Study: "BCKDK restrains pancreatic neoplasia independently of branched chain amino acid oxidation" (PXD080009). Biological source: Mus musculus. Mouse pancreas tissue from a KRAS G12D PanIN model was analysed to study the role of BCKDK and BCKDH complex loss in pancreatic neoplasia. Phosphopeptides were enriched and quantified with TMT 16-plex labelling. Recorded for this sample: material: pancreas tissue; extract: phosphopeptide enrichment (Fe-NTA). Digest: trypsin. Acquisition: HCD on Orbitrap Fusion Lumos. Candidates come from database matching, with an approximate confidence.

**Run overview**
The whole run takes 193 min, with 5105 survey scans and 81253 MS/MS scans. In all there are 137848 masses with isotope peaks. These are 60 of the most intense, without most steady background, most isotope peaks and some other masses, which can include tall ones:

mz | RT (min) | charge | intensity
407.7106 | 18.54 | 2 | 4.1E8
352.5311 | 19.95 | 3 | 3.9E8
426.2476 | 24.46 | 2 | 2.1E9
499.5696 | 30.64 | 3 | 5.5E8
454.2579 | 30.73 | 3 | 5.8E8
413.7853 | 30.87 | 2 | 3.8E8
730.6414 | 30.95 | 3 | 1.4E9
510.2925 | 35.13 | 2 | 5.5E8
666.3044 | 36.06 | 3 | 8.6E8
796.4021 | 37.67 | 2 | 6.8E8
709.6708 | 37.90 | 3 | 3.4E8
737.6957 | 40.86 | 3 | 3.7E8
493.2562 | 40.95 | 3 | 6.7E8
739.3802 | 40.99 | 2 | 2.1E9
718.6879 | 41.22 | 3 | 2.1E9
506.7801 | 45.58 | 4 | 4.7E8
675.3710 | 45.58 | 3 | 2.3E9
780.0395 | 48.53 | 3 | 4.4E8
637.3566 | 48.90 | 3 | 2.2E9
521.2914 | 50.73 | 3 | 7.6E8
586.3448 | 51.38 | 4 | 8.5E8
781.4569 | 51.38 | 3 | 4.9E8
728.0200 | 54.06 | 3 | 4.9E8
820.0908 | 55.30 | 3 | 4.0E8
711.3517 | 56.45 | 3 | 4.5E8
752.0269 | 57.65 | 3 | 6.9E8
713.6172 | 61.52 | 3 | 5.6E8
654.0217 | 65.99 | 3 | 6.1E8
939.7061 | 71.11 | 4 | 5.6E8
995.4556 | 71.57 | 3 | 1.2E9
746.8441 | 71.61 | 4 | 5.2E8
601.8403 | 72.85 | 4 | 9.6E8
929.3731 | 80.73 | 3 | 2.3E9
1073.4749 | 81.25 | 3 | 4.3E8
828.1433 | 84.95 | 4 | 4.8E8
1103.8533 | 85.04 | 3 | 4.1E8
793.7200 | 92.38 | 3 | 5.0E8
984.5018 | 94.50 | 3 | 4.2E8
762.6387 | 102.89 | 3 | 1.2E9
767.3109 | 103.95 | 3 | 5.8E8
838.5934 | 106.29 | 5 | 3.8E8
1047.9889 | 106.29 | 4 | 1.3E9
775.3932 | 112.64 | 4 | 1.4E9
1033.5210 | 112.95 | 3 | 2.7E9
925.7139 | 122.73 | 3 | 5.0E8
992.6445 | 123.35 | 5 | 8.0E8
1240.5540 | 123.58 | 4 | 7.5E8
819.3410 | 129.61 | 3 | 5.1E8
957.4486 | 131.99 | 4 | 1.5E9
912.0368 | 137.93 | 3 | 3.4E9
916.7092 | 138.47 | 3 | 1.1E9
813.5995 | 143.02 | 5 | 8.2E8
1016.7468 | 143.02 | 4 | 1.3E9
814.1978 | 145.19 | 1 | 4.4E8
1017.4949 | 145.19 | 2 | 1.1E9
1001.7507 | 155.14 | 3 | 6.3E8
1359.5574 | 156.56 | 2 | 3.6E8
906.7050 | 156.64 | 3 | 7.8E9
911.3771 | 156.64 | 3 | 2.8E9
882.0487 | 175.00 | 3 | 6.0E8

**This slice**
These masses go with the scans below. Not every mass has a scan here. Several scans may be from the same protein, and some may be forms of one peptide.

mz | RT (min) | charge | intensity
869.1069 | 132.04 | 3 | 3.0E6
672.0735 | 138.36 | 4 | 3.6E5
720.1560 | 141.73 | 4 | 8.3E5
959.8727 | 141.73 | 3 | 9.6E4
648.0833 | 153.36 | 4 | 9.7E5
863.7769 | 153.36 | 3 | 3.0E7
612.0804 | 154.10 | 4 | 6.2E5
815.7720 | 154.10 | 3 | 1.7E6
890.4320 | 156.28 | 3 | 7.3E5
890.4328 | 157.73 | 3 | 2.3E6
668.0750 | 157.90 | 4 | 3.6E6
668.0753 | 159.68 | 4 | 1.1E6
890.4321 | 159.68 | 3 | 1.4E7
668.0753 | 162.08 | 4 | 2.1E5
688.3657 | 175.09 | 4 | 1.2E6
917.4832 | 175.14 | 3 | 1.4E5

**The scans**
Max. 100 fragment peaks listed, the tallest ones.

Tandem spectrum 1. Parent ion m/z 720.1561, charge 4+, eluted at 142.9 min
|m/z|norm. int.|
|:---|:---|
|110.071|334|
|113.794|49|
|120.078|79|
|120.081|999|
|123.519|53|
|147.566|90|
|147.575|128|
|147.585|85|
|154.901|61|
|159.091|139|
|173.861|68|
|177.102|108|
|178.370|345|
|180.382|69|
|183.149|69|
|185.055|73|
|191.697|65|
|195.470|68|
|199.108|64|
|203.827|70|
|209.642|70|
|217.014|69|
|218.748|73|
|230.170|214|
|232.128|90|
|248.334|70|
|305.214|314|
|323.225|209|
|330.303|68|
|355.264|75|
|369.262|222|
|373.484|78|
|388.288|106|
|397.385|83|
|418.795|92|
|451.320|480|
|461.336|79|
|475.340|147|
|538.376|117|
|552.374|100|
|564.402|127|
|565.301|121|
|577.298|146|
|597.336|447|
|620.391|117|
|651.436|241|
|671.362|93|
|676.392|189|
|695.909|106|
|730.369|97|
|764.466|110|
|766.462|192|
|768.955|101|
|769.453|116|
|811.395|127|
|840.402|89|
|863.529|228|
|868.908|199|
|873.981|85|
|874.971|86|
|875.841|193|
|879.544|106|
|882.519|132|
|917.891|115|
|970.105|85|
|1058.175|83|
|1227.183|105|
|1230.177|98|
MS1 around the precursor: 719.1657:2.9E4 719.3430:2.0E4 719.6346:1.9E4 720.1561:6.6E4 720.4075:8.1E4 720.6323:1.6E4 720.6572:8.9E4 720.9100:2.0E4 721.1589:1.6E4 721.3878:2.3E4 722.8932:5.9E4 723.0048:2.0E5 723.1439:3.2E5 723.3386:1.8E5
Proposed sequence: (+304.21)-K(+304.21)VIT(+79.97)AFNDGLNHLDSLK(+304.21) 0.99
Marked peaks:
120.081  Imm-F
451.320  y1
110.071  Imm-H
305.214  tag ion
651.436  y3
369.262  b1(2+)
766.462  y4
475.340  b3(2+)
882.519  b11-H3PO4(2+)
564.402  y2
769.453  b9-H3PO4(2+) 13C
879.544  y5
768.955  b9-H3PO4(2+)
552.374  b5-H3PO4(2+)
418.795  b2(2+)

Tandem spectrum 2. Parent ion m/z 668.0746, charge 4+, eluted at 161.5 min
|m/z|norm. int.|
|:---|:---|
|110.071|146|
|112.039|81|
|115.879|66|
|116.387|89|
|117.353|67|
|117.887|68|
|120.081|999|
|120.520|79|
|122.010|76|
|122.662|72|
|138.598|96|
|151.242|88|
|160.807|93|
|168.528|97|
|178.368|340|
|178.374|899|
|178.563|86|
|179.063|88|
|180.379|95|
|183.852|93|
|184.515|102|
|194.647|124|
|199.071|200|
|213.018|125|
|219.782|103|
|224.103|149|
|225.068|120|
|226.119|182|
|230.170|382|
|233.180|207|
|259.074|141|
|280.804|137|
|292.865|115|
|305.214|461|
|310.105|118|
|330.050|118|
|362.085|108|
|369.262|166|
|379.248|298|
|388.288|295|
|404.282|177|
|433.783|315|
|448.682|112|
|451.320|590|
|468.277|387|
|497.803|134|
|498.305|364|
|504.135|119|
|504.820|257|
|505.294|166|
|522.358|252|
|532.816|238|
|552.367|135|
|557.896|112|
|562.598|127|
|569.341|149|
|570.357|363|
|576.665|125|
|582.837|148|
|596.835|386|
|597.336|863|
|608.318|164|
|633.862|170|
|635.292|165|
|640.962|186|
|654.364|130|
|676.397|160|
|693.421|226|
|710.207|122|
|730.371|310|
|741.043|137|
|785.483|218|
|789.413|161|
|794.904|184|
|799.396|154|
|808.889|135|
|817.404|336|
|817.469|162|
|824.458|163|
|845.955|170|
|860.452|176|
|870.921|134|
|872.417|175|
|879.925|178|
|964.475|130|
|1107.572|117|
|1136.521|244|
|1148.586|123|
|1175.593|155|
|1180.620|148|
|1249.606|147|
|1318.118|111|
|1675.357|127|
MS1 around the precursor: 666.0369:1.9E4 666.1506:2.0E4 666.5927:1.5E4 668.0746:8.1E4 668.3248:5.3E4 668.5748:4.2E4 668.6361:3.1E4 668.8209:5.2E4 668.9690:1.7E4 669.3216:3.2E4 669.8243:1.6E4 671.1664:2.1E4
Proposed sequence: (+304.21)-YFDSFGDLSSAS(+79.97)AIMGNAK(+304.21) 0.40; else (+304.21)-YFDSFGDLSS(+79.97)ASAIMGNAK(+304.21) 0.35; else (+304.21)-YFDSFGDLS(+79.97)SASAIMGNAK(+304.21) 0.25
Marked peaks for the first candidate:
120.081  Imm-F
597.336  b2-H2O
451.320  y1
305.214  tag ion
468.277  b1
817.404  b4
730.371  b3
522.358  y2
1136.521  b7
693.421  y4
824.458  y5
789.413  a4
676.397  y4-NH3
799.396  b4-H2O
1249.606  b8
964.475  b5

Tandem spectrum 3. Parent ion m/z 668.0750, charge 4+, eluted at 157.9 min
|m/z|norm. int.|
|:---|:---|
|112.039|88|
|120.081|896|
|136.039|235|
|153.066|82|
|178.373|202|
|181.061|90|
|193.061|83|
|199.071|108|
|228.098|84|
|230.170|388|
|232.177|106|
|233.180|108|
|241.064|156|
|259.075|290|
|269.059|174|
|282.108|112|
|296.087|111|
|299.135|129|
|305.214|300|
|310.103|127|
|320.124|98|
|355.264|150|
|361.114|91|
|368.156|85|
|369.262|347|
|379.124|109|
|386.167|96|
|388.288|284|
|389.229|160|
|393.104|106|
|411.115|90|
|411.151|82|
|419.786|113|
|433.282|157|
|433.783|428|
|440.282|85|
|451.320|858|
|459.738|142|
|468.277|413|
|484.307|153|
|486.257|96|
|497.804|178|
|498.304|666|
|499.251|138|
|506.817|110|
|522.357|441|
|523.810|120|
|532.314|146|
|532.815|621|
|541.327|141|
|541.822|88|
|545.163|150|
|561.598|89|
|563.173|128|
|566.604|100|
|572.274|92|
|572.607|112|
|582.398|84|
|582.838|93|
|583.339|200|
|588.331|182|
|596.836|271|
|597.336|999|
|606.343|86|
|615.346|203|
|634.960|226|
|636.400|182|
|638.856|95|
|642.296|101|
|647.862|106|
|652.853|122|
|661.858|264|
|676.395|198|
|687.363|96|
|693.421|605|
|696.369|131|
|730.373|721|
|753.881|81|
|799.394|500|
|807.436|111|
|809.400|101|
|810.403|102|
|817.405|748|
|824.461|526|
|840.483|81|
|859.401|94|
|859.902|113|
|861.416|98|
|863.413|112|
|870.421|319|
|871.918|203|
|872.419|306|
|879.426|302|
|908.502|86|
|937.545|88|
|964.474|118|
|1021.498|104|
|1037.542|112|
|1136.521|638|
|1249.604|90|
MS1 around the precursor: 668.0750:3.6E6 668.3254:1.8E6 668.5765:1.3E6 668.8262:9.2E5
Proposed sequence: (+304.21)-YFDSFGDLSS(+79.97)ASAIMGNAK(+304.21) 0.50; else (+304.21)-YFDSFGDLSSAS(+79.97)AIMGNAK(+304.21) 0.25; else (+304.21)-YFDSFGDLS(+79.97)SASAIMGNAK(+304.21) 0.25
Marked peaks for the first candidate:
597.336  b2-H2O
120.081  Imm-F
451.320  y1
817.405  b4
730.373  b3
1136.521  b7
693.421  y4
824.461  y5
799.394  b4-H2O
522.357  y2
468.277  b1
305.214  tag ion
661.858  y11-H3PO4(2+)
615.346  b2
676.395  y4-NH3
636.400  y3
964.474  b5
807.436  y5-NH3
1021.498  b6
320.124  FGD internal
1249.604  b8
937.545  y6
440.282  a1

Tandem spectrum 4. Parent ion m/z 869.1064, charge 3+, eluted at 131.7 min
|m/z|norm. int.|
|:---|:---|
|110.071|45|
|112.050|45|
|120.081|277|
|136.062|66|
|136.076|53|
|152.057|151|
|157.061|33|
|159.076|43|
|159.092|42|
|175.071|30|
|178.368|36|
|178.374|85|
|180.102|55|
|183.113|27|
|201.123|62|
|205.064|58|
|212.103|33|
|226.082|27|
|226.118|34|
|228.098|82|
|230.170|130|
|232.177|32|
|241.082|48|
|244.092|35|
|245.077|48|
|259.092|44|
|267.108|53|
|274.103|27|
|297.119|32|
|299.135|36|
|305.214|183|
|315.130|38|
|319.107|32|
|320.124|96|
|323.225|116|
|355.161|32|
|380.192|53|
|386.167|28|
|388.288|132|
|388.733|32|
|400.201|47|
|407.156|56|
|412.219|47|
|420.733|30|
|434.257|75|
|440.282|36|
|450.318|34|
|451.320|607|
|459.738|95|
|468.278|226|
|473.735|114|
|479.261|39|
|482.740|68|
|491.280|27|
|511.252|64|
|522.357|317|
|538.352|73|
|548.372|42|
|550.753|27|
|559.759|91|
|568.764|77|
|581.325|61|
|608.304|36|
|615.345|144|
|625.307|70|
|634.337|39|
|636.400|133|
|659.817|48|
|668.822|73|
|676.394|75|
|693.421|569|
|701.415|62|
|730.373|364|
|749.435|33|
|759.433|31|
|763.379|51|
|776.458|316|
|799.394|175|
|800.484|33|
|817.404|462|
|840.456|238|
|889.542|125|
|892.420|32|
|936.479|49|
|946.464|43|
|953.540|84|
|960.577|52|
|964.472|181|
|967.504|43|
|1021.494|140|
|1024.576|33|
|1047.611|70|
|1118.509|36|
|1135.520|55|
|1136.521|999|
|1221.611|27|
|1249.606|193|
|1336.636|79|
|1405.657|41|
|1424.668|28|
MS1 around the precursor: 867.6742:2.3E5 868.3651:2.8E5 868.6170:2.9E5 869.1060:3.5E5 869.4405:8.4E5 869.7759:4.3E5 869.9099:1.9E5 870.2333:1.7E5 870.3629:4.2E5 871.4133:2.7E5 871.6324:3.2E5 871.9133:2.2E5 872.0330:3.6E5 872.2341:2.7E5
Proposed sequence: (+304.21)-YFDSFGDLSSASAIM(+15.99)GNAK(+304.21) 0.99
Marked peaks:
1136.521  b7
451.320  y1
693.421  y4
817.404  b4
730.373  b3
522.357  y2
776.458  y5-CH4SO
120.081  Imm-F
840.456  y5
468.278  b1
1249.606  b8
305.214  tag ion
964.472  b5
799.394  b4-H2O
615.345  b2
1021.494  b6
636.400  y3
889.542  y6-CH4SO
320.124  FGD internal
953.540  y6
1336.636  b9
676.394  y4-NH3
1047.611  y8-CH4SO
201.123  LS internal
205.064  M(+15.99)G internal
407.156  DSFG internal
136.076  Imm-Y
960.577  y7-CH4SO
936.479  a5
412.219  y5-NH3(2+)
159.076  SA internal
946.464  b5-H2O
1405.657  b10-H2O
1118.509  b7-H2O
440.282  a1
157.061  SS-H2O internal
1024.576  y7
319.107  M(+15.99)GN internal
388.733  y5-CH4SO(2+)
420.733  y5(2+)
175.071  SS internal
1221.611  a8
183.113  LS-H2O internal

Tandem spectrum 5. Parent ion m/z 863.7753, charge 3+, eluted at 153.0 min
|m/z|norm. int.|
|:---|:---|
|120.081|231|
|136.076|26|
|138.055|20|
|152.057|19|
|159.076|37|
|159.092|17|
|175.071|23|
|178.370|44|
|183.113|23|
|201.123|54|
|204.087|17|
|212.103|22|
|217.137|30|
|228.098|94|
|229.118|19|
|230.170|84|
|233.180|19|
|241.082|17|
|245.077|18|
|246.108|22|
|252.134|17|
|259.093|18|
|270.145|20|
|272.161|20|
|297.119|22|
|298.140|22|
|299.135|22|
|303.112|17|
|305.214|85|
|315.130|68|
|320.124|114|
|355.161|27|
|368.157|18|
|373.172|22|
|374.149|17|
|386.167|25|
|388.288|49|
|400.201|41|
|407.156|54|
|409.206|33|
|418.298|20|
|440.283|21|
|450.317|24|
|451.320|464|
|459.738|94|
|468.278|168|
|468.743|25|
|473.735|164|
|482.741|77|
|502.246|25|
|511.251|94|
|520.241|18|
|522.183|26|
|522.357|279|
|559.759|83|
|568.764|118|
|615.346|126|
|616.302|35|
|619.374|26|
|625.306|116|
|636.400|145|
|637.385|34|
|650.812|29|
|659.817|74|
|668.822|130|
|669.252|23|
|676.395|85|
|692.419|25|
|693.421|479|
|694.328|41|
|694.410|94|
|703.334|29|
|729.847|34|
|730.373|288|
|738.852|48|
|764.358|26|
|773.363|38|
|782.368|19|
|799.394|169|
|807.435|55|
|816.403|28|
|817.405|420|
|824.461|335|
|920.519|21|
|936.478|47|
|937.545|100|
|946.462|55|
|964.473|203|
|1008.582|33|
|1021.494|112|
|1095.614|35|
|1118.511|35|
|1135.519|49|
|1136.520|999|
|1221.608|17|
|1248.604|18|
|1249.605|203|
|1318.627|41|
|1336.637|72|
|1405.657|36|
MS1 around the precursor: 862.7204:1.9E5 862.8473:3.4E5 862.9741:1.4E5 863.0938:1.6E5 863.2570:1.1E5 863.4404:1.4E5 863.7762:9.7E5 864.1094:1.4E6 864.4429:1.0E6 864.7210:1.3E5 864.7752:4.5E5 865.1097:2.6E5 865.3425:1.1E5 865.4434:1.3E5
Relative to scan 4, the neutral mass is about 15.99 Da lighter. Recurring here: that scan's b6, b7, b8, b9, y1, y2, y3 and y4. Shifted by that mass: scan 4's y5 to 824.461, y6 to 937.545, y7 to 1008.582.
Proposed sequence: (+304.21)-YFDSFGDLSSASAIMGNAK(+304.21) 0.99
Marked peaks:
1136.520  b7
693.421  y4
451.320  y1
817.405  b4
824.461  y5
730.373  b3
522.357  y2
120.081  Imm-F
1249.605  b8
964.473  b5
799.394  b4-H2O
468.278  b1
636.400  y3
615.346  b2
320.124  FGD internal
1021.494  b6
937.545  y6
228.098  SSA-H2O internal
305.214  tag ion
676.395  y4-NH3
1336.637  b9
946.462  b5-H2O
807.435  y5-NH3
407.156  DSFG internal
201.123  LS internal
936.478  a5
1318.627  b9-H2O
159.076  SA internal
1405.657  b10-H2O
1118.511  b7-H2O
1095.614  y8
1008.582  y7
619.374  y3-NH3
136.076  Imm-Y
183.113  LS-H2O internal
175.071  SS internal
246.108  SSA internal
373.172  GDLS internal
440.283  a1
920.519  y6-NH3
272.161  SAI internal
229.118  DL internal
303.112  MGN internal
1221.608  a8
374.149  MGNA internal

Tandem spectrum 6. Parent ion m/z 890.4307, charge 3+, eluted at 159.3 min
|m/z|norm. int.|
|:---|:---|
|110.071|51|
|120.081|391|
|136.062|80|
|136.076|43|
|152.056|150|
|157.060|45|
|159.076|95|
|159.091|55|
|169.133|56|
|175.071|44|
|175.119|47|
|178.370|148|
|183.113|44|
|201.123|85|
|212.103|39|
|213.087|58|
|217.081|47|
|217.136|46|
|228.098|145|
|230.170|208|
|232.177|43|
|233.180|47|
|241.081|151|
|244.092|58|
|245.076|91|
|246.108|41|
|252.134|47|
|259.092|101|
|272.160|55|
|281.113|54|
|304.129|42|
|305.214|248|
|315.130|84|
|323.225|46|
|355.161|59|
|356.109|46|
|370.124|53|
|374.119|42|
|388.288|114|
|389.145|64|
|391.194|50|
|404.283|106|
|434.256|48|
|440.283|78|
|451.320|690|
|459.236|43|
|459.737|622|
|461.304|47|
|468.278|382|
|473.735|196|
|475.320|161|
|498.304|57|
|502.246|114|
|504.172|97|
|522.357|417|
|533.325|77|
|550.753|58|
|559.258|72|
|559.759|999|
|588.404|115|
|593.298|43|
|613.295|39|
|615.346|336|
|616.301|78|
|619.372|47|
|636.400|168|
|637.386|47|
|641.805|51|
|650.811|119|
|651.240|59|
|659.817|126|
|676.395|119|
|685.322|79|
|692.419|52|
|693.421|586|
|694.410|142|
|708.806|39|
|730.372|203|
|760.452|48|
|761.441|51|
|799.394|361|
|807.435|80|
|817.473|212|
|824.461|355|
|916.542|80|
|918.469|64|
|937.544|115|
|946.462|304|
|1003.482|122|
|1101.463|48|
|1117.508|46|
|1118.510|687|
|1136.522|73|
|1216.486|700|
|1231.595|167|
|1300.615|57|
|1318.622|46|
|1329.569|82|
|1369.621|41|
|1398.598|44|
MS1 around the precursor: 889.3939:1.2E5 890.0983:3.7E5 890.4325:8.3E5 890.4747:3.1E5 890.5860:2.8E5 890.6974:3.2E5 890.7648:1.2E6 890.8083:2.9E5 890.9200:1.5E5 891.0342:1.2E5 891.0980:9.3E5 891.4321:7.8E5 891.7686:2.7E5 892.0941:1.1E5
Relative to scan 5, the neutral mass is about 79.97 Da heavier. Recurring here: scan 5's b2, b3, y1, y2, y3, y4, y5 and y6. Shifted by that mass: scan 5's b6 to 1101.463, b7 to 1216.486, b8 to 1329.569.
Proposed sequence: (+304.21)-YFDS(+79.97)FGDLSSASAIMGNAK(+304.21) 0.99
Marked peaks:
1216.486  b7
451.320  y1
1118.510  b7-H3PO4
693.421  y4
522.357  y2
120.081  Imm-F
468.278  b1
799.394  b4-H3PO4
824.461  y5
615.346  b2
946.462  b5-H3PO4
305.214  tag ion
730.372  b3
636.400  y3
1231.595  b8-H3PO4
228.098  SSA-H2O internal
1003.482  b6-H3PO4
676.395  y4-NH3
937.544  y6
159.076  SA internal
201.123  LS internal
1329.569  b8
807.435  y5-NH3
440.283  a1
272.160  SAI internal
1101.463  b6
619.372  y3-NH3
1318.622  b9-H3PO4
157.060  SS-H2O internal
1398.598  b9-H2O
183.113  LS-H2O internal
175.071  SS internal
136.076  Imm-Y
246.108  SSA internal

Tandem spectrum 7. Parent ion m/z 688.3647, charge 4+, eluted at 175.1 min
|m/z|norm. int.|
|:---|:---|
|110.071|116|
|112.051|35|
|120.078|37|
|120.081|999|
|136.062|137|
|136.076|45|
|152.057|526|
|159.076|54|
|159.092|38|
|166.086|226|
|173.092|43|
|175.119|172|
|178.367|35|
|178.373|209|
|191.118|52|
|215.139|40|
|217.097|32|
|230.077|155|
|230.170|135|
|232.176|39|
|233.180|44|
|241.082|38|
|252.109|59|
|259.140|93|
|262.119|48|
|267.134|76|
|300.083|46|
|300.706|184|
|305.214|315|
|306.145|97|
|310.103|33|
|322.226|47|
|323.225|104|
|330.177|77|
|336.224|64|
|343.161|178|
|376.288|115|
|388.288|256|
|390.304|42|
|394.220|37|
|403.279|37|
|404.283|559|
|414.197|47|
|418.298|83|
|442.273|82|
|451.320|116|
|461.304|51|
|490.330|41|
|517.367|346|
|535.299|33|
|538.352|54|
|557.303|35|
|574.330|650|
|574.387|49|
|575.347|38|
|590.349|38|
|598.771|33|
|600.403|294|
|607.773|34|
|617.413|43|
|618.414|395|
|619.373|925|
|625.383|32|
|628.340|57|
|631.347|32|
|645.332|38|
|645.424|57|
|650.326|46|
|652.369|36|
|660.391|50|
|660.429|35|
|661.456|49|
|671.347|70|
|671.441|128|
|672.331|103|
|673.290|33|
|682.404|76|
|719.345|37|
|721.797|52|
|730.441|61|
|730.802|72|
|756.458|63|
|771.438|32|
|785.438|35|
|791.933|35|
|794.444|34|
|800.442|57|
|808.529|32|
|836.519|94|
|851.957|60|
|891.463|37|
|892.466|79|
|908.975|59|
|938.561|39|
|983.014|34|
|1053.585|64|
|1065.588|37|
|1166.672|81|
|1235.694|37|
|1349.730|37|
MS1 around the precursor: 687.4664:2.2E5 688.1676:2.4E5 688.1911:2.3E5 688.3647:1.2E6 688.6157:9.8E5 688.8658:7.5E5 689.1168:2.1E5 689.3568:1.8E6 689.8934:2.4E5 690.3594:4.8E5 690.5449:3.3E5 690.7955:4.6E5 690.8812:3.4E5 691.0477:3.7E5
Proposed sequence: (+304.21)-VITAFNDGLNHLDS(+79.97)LK(+304.21)GTF 0.99
Marked peaks:
120.081  Imm-F
404.283  b1
618.414  b3
517.367  b2
305.214  tag ion
600.403  b3-H2O
166.086  y1
671.441  b4-H2O
110.071  Imm-H
376.288  a1
306.145  y3-H2O
836.519  b5
1166.672  y8-H3PO4
892.466  b14-H3PO4(2+)
267.134  y2
1053.585  y7-H3PO4
756.458  y4
851.957  y13-H3PO4(2+)
908.975  y14-H3PO4(2+)
800.442  b12(2+)
938.561  y6-H3PO4
1065.588  b7
1349.730  b10
1235.694  b9
652.369  y9-H3PO4(2+)
791.933  b12-NH3(2+)
794.444  y12-H3PO4(2+)
808.529  a5

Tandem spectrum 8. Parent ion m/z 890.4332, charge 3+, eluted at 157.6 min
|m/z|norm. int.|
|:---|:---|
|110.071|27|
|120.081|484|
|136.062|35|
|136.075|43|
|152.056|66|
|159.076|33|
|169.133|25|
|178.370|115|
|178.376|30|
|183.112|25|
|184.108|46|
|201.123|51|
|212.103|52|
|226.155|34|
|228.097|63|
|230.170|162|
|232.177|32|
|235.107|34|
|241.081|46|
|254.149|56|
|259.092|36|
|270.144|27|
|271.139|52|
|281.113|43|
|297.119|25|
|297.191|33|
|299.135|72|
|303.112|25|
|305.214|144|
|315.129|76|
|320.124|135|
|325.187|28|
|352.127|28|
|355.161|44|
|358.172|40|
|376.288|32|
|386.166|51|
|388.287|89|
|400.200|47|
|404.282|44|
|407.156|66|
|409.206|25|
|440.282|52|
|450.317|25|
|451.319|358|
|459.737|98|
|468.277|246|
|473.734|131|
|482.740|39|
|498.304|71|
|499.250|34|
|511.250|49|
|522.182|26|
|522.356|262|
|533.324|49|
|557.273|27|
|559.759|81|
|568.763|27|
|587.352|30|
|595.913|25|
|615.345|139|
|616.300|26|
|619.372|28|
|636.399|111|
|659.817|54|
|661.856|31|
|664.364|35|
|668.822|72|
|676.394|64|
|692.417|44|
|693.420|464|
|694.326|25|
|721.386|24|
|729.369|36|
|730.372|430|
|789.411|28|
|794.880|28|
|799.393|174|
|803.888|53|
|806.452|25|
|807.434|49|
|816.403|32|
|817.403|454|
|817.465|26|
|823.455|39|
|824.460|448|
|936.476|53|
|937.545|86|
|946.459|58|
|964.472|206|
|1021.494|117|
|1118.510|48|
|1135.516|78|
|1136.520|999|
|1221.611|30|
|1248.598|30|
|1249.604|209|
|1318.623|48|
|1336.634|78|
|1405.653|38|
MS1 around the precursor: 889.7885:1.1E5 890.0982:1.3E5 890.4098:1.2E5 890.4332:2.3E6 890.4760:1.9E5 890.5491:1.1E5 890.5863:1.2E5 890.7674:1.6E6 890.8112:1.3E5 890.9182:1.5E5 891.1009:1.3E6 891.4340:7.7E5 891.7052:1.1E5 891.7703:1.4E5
The same precursor as scan 6, but 2 min earlier. A modification may sit on another residue here, which would move the fragments between the two sites. Shared peaks include that scan's b2, b3, y1, y2, y3, y4, y5 and y6.
Proposed sequence: (+304.21)-YFDSFGDLSSAS(+79.97)AIMGNAK(+304.21) 0.65; else (+304.21)-YFDSFGDLSS(+79.97)ASAIMGNAK(+304.21) 0.30
Marked peaks for the first candidate:
1136.520  b7
120.081  Imm-F
693.420  y4
817.403  b4
824.460  y5
730.372  b3
451.319  y1
522.356  y2
468.277  b1
1249.604  b8
964.472  b5
799.393  b4-H2O
305.214  tag ion
615.345  b2
320.124  FGD internal
1021.494  b6
636.399  y3
937.545  y6
1336.634  b9
407.156  DSFG internal
676.394  y4-NH3
946.459  b5-H2O
936.476  a5
440.282  a1
201.123  LS internal
807.434  y5-NH3
1118.510  b7-H2O
1318.623  b9-H2O
136.075  Imm-Y
1405.653  b10-H2O
235.107  SF internal
159.076  SA internal
661.856  y11-H3PO4(2+)
587.352  a2
1221.611  a8
789.411  a4
619.372  y3-NH3
352.127  S(+79.97)AI internal
303.112  MGN internal
183.112  LS-H2O internal

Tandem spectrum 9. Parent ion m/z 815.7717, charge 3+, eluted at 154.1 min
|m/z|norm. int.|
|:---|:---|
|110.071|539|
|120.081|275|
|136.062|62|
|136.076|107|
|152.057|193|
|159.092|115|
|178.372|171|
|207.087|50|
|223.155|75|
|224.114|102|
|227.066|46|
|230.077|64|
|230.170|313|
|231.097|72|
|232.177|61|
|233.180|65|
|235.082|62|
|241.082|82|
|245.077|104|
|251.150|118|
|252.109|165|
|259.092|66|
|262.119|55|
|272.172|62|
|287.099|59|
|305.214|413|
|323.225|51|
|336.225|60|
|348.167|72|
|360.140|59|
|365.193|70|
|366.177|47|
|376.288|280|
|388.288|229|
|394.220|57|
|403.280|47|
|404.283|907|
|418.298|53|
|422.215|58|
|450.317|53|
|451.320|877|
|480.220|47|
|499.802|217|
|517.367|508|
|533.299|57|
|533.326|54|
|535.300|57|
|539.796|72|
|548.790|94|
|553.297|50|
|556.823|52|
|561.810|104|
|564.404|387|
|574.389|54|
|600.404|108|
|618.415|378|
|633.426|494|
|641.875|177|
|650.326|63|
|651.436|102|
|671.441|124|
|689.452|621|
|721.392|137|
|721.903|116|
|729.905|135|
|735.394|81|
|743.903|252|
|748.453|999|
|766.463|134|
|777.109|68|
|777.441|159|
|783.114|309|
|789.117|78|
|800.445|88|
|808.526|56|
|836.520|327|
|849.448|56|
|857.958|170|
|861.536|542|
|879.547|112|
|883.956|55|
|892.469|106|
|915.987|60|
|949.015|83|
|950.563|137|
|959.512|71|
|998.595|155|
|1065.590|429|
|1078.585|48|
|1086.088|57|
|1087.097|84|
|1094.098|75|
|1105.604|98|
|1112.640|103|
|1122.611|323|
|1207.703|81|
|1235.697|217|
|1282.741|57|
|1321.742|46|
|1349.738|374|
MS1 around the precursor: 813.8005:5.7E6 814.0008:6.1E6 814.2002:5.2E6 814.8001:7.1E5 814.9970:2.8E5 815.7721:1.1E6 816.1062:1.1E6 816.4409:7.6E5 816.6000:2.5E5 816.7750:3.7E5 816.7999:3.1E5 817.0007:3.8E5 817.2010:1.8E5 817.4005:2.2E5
Against scan 7, this peptide measures about 305.14 Da lighter. Shared peaks include scan 7's b1, b2, b3, b5, b7, b9, b10 and b12(2+). Shifted by that mass: that scan's y4 to 451.320 (y1 here).
Proposed sequence: (+304.21)-VITAFNDGLNHLDS(+79.97)LK(+304.21) 0.99
Marked peaks:
748.453  y4-H3PO4
404.283  b1
451.320  y1
689.452  b4
861.536  y5-H3PO4
110.071  Imm-H
517.367  b2
633.426  y3-H3PO4
1065.590  b7
305.214  tag ion
564.404  y2
618.415  b3
1349.738  b10
836.520  b5
1122.611  b8
783.114  parent-H3PO4(3+)
376.288  a1
120.081  Imm-F
743.903  b11(2+)
499.802  y6-H3PO4(2+)
1235.697  b9
641.875  y9-H3PO4(2+)
857.958  b13(2+)
252.109  NH internal
998.595  y6-H3PO4
950.563  b6
671.441  b4-H2O
251.150  HL internal
600.404  b3-H2O
892.469  b14-H3PO4(2+)
1112.640  y7-H3PO4
224.114  NH-CO internal
548.790  y6(2+)
800.445  b12(2+)
949.015  b15-H3PO4(2+)
1207.703  a9
735.394  b11-NH3(2+)
223.155  HL-CO internal
959.512  y5
365.193  LNH internal
230.077  ND internal
915.987  y14-H3PO4(2+)
287.099  NDG internal
422.215  GLNH internal
1282.741  y9-H3PO4
849.448  b13-NH3(2+)
808.526  a5
262.119  FN internal
556.823  y7-H3PO4(2+)
366.177  HLD internal
480.220  NHLD internal
1321.742  a10

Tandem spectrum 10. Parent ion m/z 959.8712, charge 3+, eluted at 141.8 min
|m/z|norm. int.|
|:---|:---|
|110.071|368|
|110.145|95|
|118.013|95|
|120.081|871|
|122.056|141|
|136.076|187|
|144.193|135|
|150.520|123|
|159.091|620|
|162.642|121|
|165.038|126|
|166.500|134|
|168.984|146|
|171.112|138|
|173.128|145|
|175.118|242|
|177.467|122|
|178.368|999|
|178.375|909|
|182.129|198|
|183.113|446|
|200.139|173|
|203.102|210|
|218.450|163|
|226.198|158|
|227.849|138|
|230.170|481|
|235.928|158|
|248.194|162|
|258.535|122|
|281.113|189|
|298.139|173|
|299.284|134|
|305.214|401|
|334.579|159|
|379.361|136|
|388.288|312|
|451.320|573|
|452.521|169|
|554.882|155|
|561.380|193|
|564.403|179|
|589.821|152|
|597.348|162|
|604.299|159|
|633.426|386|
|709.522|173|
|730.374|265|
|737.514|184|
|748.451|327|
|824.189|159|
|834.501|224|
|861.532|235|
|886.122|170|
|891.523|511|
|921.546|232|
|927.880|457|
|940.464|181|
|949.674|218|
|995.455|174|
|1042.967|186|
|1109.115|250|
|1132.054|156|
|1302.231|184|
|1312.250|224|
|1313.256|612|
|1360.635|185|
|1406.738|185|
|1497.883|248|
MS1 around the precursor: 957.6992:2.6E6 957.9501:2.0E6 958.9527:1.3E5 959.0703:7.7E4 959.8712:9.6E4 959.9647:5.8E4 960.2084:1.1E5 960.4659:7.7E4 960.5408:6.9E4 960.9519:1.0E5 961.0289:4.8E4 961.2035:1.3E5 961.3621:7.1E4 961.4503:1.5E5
Relative to scan 9, the neutral mass is about 432.30 Da heavier. The peaks in common include that scan's y1 and y2. Moved by the same mass: scan 9's b2 to 949.674 (b3 here), b7 to 1497.883 (b8 here).
Proposed sequence: (+304.21)-K(+304.21)VITAFNDGLNHLDS(+79.97)LK(+304.21) 0.99
Marked peaks:
120.081  Imm-F
451.320  y1
891.523  b11(2+)
305.214  tag ion
633.426  y3-H3PO4
110.071  Imm-H
748.451  y4-H3PO4
1497.883  b8
861.532  y5-H3PO4
834.501  b10(2+)
949.674  b3
561.380  b5(2+)
737.514  b1
564.403  y2
709.522  a1

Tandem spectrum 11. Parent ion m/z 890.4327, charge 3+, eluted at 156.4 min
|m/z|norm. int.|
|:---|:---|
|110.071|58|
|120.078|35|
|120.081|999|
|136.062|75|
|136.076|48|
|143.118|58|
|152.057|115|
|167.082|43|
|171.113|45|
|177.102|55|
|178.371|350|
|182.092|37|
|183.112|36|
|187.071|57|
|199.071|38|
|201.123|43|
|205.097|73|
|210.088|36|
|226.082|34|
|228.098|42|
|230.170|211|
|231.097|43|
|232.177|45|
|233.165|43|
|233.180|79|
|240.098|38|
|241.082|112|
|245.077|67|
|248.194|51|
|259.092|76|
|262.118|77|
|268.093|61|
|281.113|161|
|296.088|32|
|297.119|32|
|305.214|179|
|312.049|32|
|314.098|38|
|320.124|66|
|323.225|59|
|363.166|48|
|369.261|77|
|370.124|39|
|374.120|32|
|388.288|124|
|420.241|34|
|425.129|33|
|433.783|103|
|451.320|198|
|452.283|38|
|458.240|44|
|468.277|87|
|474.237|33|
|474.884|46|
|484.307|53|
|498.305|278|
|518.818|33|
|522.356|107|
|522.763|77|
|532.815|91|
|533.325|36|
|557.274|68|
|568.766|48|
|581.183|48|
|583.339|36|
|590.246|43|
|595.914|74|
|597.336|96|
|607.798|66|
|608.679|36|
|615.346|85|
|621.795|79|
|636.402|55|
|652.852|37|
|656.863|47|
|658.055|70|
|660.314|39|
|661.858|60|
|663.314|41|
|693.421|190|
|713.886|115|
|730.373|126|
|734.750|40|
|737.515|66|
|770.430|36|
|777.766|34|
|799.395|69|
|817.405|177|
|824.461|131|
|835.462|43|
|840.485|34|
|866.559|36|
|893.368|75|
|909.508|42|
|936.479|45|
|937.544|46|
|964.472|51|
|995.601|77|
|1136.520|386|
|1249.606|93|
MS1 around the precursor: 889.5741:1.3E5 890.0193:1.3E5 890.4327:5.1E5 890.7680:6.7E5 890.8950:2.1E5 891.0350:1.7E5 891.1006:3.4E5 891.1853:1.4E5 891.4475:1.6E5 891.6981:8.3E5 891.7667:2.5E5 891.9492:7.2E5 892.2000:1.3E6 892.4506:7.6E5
Proposed sequence: (+304.21)-YFDSFGDLSS(+79.97)ASAIMGNAK(+304.21) 0.45; else (+304.21)-YFDSFGDLSSAS(+79.97)AIMGNAK(+304.21) 0.25; else (+304.21)-YFDSFGDLS(+79.97)SASAIMGNAK(+304.21) 0.25
Marked peaks for the first candidate:
120.081  Imm-F
1136.520  b7
451.320  y1
693.421  y4
305.214  tag ion
817.405  b4
824.461  y5
730.373  b3
522.356  y2
597.336  b2-H2O
1249.606  b8
468.277  b1
615.346  b2
799.395  b4-H2O
320.124  FGD internal
661.858  y11-H3PO4(2+)
636.402  y3
964.472  b5
136.076  Imm-Y
937.544  y6
936.479  a5

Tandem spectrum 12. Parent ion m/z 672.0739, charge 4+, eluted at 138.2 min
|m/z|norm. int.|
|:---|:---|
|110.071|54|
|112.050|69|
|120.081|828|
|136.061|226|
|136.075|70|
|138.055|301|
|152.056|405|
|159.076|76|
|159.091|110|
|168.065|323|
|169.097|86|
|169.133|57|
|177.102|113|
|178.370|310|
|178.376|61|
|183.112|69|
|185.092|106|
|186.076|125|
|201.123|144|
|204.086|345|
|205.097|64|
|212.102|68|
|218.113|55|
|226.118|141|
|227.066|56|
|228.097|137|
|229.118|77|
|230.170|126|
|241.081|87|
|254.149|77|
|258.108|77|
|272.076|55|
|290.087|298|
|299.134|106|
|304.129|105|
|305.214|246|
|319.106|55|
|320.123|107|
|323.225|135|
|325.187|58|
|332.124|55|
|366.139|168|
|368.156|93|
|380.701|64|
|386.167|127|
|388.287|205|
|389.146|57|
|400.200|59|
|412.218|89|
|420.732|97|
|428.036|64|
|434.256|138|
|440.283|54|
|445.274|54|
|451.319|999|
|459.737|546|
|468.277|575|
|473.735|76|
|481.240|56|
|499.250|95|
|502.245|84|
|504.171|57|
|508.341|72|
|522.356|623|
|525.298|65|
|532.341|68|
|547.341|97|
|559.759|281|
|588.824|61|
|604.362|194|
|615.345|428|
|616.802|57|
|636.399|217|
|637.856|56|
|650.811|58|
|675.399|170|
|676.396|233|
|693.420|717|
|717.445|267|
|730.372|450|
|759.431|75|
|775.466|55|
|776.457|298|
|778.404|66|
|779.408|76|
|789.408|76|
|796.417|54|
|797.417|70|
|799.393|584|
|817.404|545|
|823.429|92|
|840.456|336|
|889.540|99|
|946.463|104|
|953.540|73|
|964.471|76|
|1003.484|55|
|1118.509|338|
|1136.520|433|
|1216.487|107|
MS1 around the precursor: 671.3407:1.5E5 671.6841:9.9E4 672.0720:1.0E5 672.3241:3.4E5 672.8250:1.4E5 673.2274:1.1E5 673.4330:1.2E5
Relative to scan 6, this peptide measures about 16.00 Da heavier. The peaks in common include scan 6's b1, b2, b3, b7, y1, y2, y3 and y4. Shifted by that mass: scan 6's y5 to 840.456, y6 to 953.540.
Proposed sequence: (+304.21)-YFDS(+79.97)FGDLSSASAIM(+15.99)GNAK(+304.21) 0.85; else (+304.21)-YFDSFGDLS(+79.97)SASAIM(+15.99)GNAK(+304.21) 0.05
Marked peaks for the first candidate:
451.319  y1
120.081  Imm-F
693.420  y4
522.356  y2
799.393  b4-H3PO4
468.277  b1
730.372  b3
615.345  b2
1118.509  b7-H3PO4
840.456  y5
776.457  y5-CH4SO
305.214  tag ion
676.396  y4-NH3
636.399  y3
201.123  LS internal
177.102  FG-CO internal
1216.487  b7
320.123  FGD internal
946.463  b5-H3PO4
889.540  y6-CH4SO
420.732  y5(2+)
823.429  y5-NH3
412.218  y5-NH3(2+)
229.118  DL internal
159.076  SA internal
953.540  y6
136.075  Imm-Y
183.112  LS-H2O internal
205.097  FG internal
319.106  M(+15.99)GN internal
1003.484  b6-H3PO4
440.283  a1

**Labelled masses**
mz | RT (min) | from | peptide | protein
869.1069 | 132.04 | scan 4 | (+304.21)-YFDSFGDLSSASAIM(+15.99)GNAK(+304.21) | Hbb-bs
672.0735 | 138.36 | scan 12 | (+304.21)-YFDS(+79.97)FGDLSSASAIM(+15.99)GNAK(+304.21) (site uncertain) | Hbb-bs
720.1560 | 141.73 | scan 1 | (+304.21)-K(+304.21)VIT(+79.97)AFNDGLNHLDSLK(+304.21) | Hbb-bs
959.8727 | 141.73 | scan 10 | (+304.21)-K(+304.21)VITAFNDGLNHLDS(+79.97)LK(+304.21) | Hbb-bs
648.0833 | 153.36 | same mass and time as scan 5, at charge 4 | (+304.21)-YFDSFGDLSSASAIMGNAK(+304.21) | Hbb-bs
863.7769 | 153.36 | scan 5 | (+304.21)-YFDSFGDLSSASAIMGNAK(+304.21) | Hbb-bs
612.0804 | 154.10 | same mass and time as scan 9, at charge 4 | (+304.21)-VITAFNDGLNHLDS(+79.97)LK(+304.21) | Hbb-bs
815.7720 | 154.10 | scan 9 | (+304.21)-VITAFNDGLNHLDS(+79.97)LK(+304.21) | Hbb-bs
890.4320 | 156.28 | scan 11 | (+304.21)-YFDSFGDLSS(+79.97)ASAIMGNAK(+304.21) (site uncertain) | Hbb-bs
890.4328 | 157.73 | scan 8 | (+304.21)-YFDSFGDLSSAS(+79.97)AIMGNAK(+304.21) (site uncertain) | Hbb-bs
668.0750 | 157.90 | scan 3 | (+304.21)-YFDSFGDLSS(+79.97)ASAIMGNAK(+304.21) (site uncertain) | Hbb-bs
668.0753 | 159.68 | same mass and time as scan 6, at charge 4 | (+304.21)-YFDS(+79.97)FGDLSSASAIMGNAK(+304.21) | Hbb-bs
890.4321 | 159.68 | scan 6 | (+304.21)-YFDS(+79.97)FGDLSSASAIMGNAK(+304.21) | Hbb-bs
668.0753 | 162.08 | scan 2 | (+304.21)-YFDSFGDLSSAS(+79.97)AIMGNAK(+304.21) (site uncertain) | Hbb-bs
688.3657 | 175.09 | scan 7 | (+304.21)-VITAFNDGLNHLDS(+79.97)LK(+304.21)GTF | Hbb-bs
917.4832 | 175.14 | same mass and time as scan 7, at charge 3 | (+304.21)-VITAFNDGLNHLDS(+79.97)LK(+304.21)GTF | Hbb-bs

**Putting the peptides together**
- Scans 1, 2, 3, 4, 5, 6, 7, 8, 9, 10, 11 and 12: 4 peptides of Beta-globin (Hbb-bs, A8DUK4). These scans cover residues 42-60 and 67-86 of its 147 residues.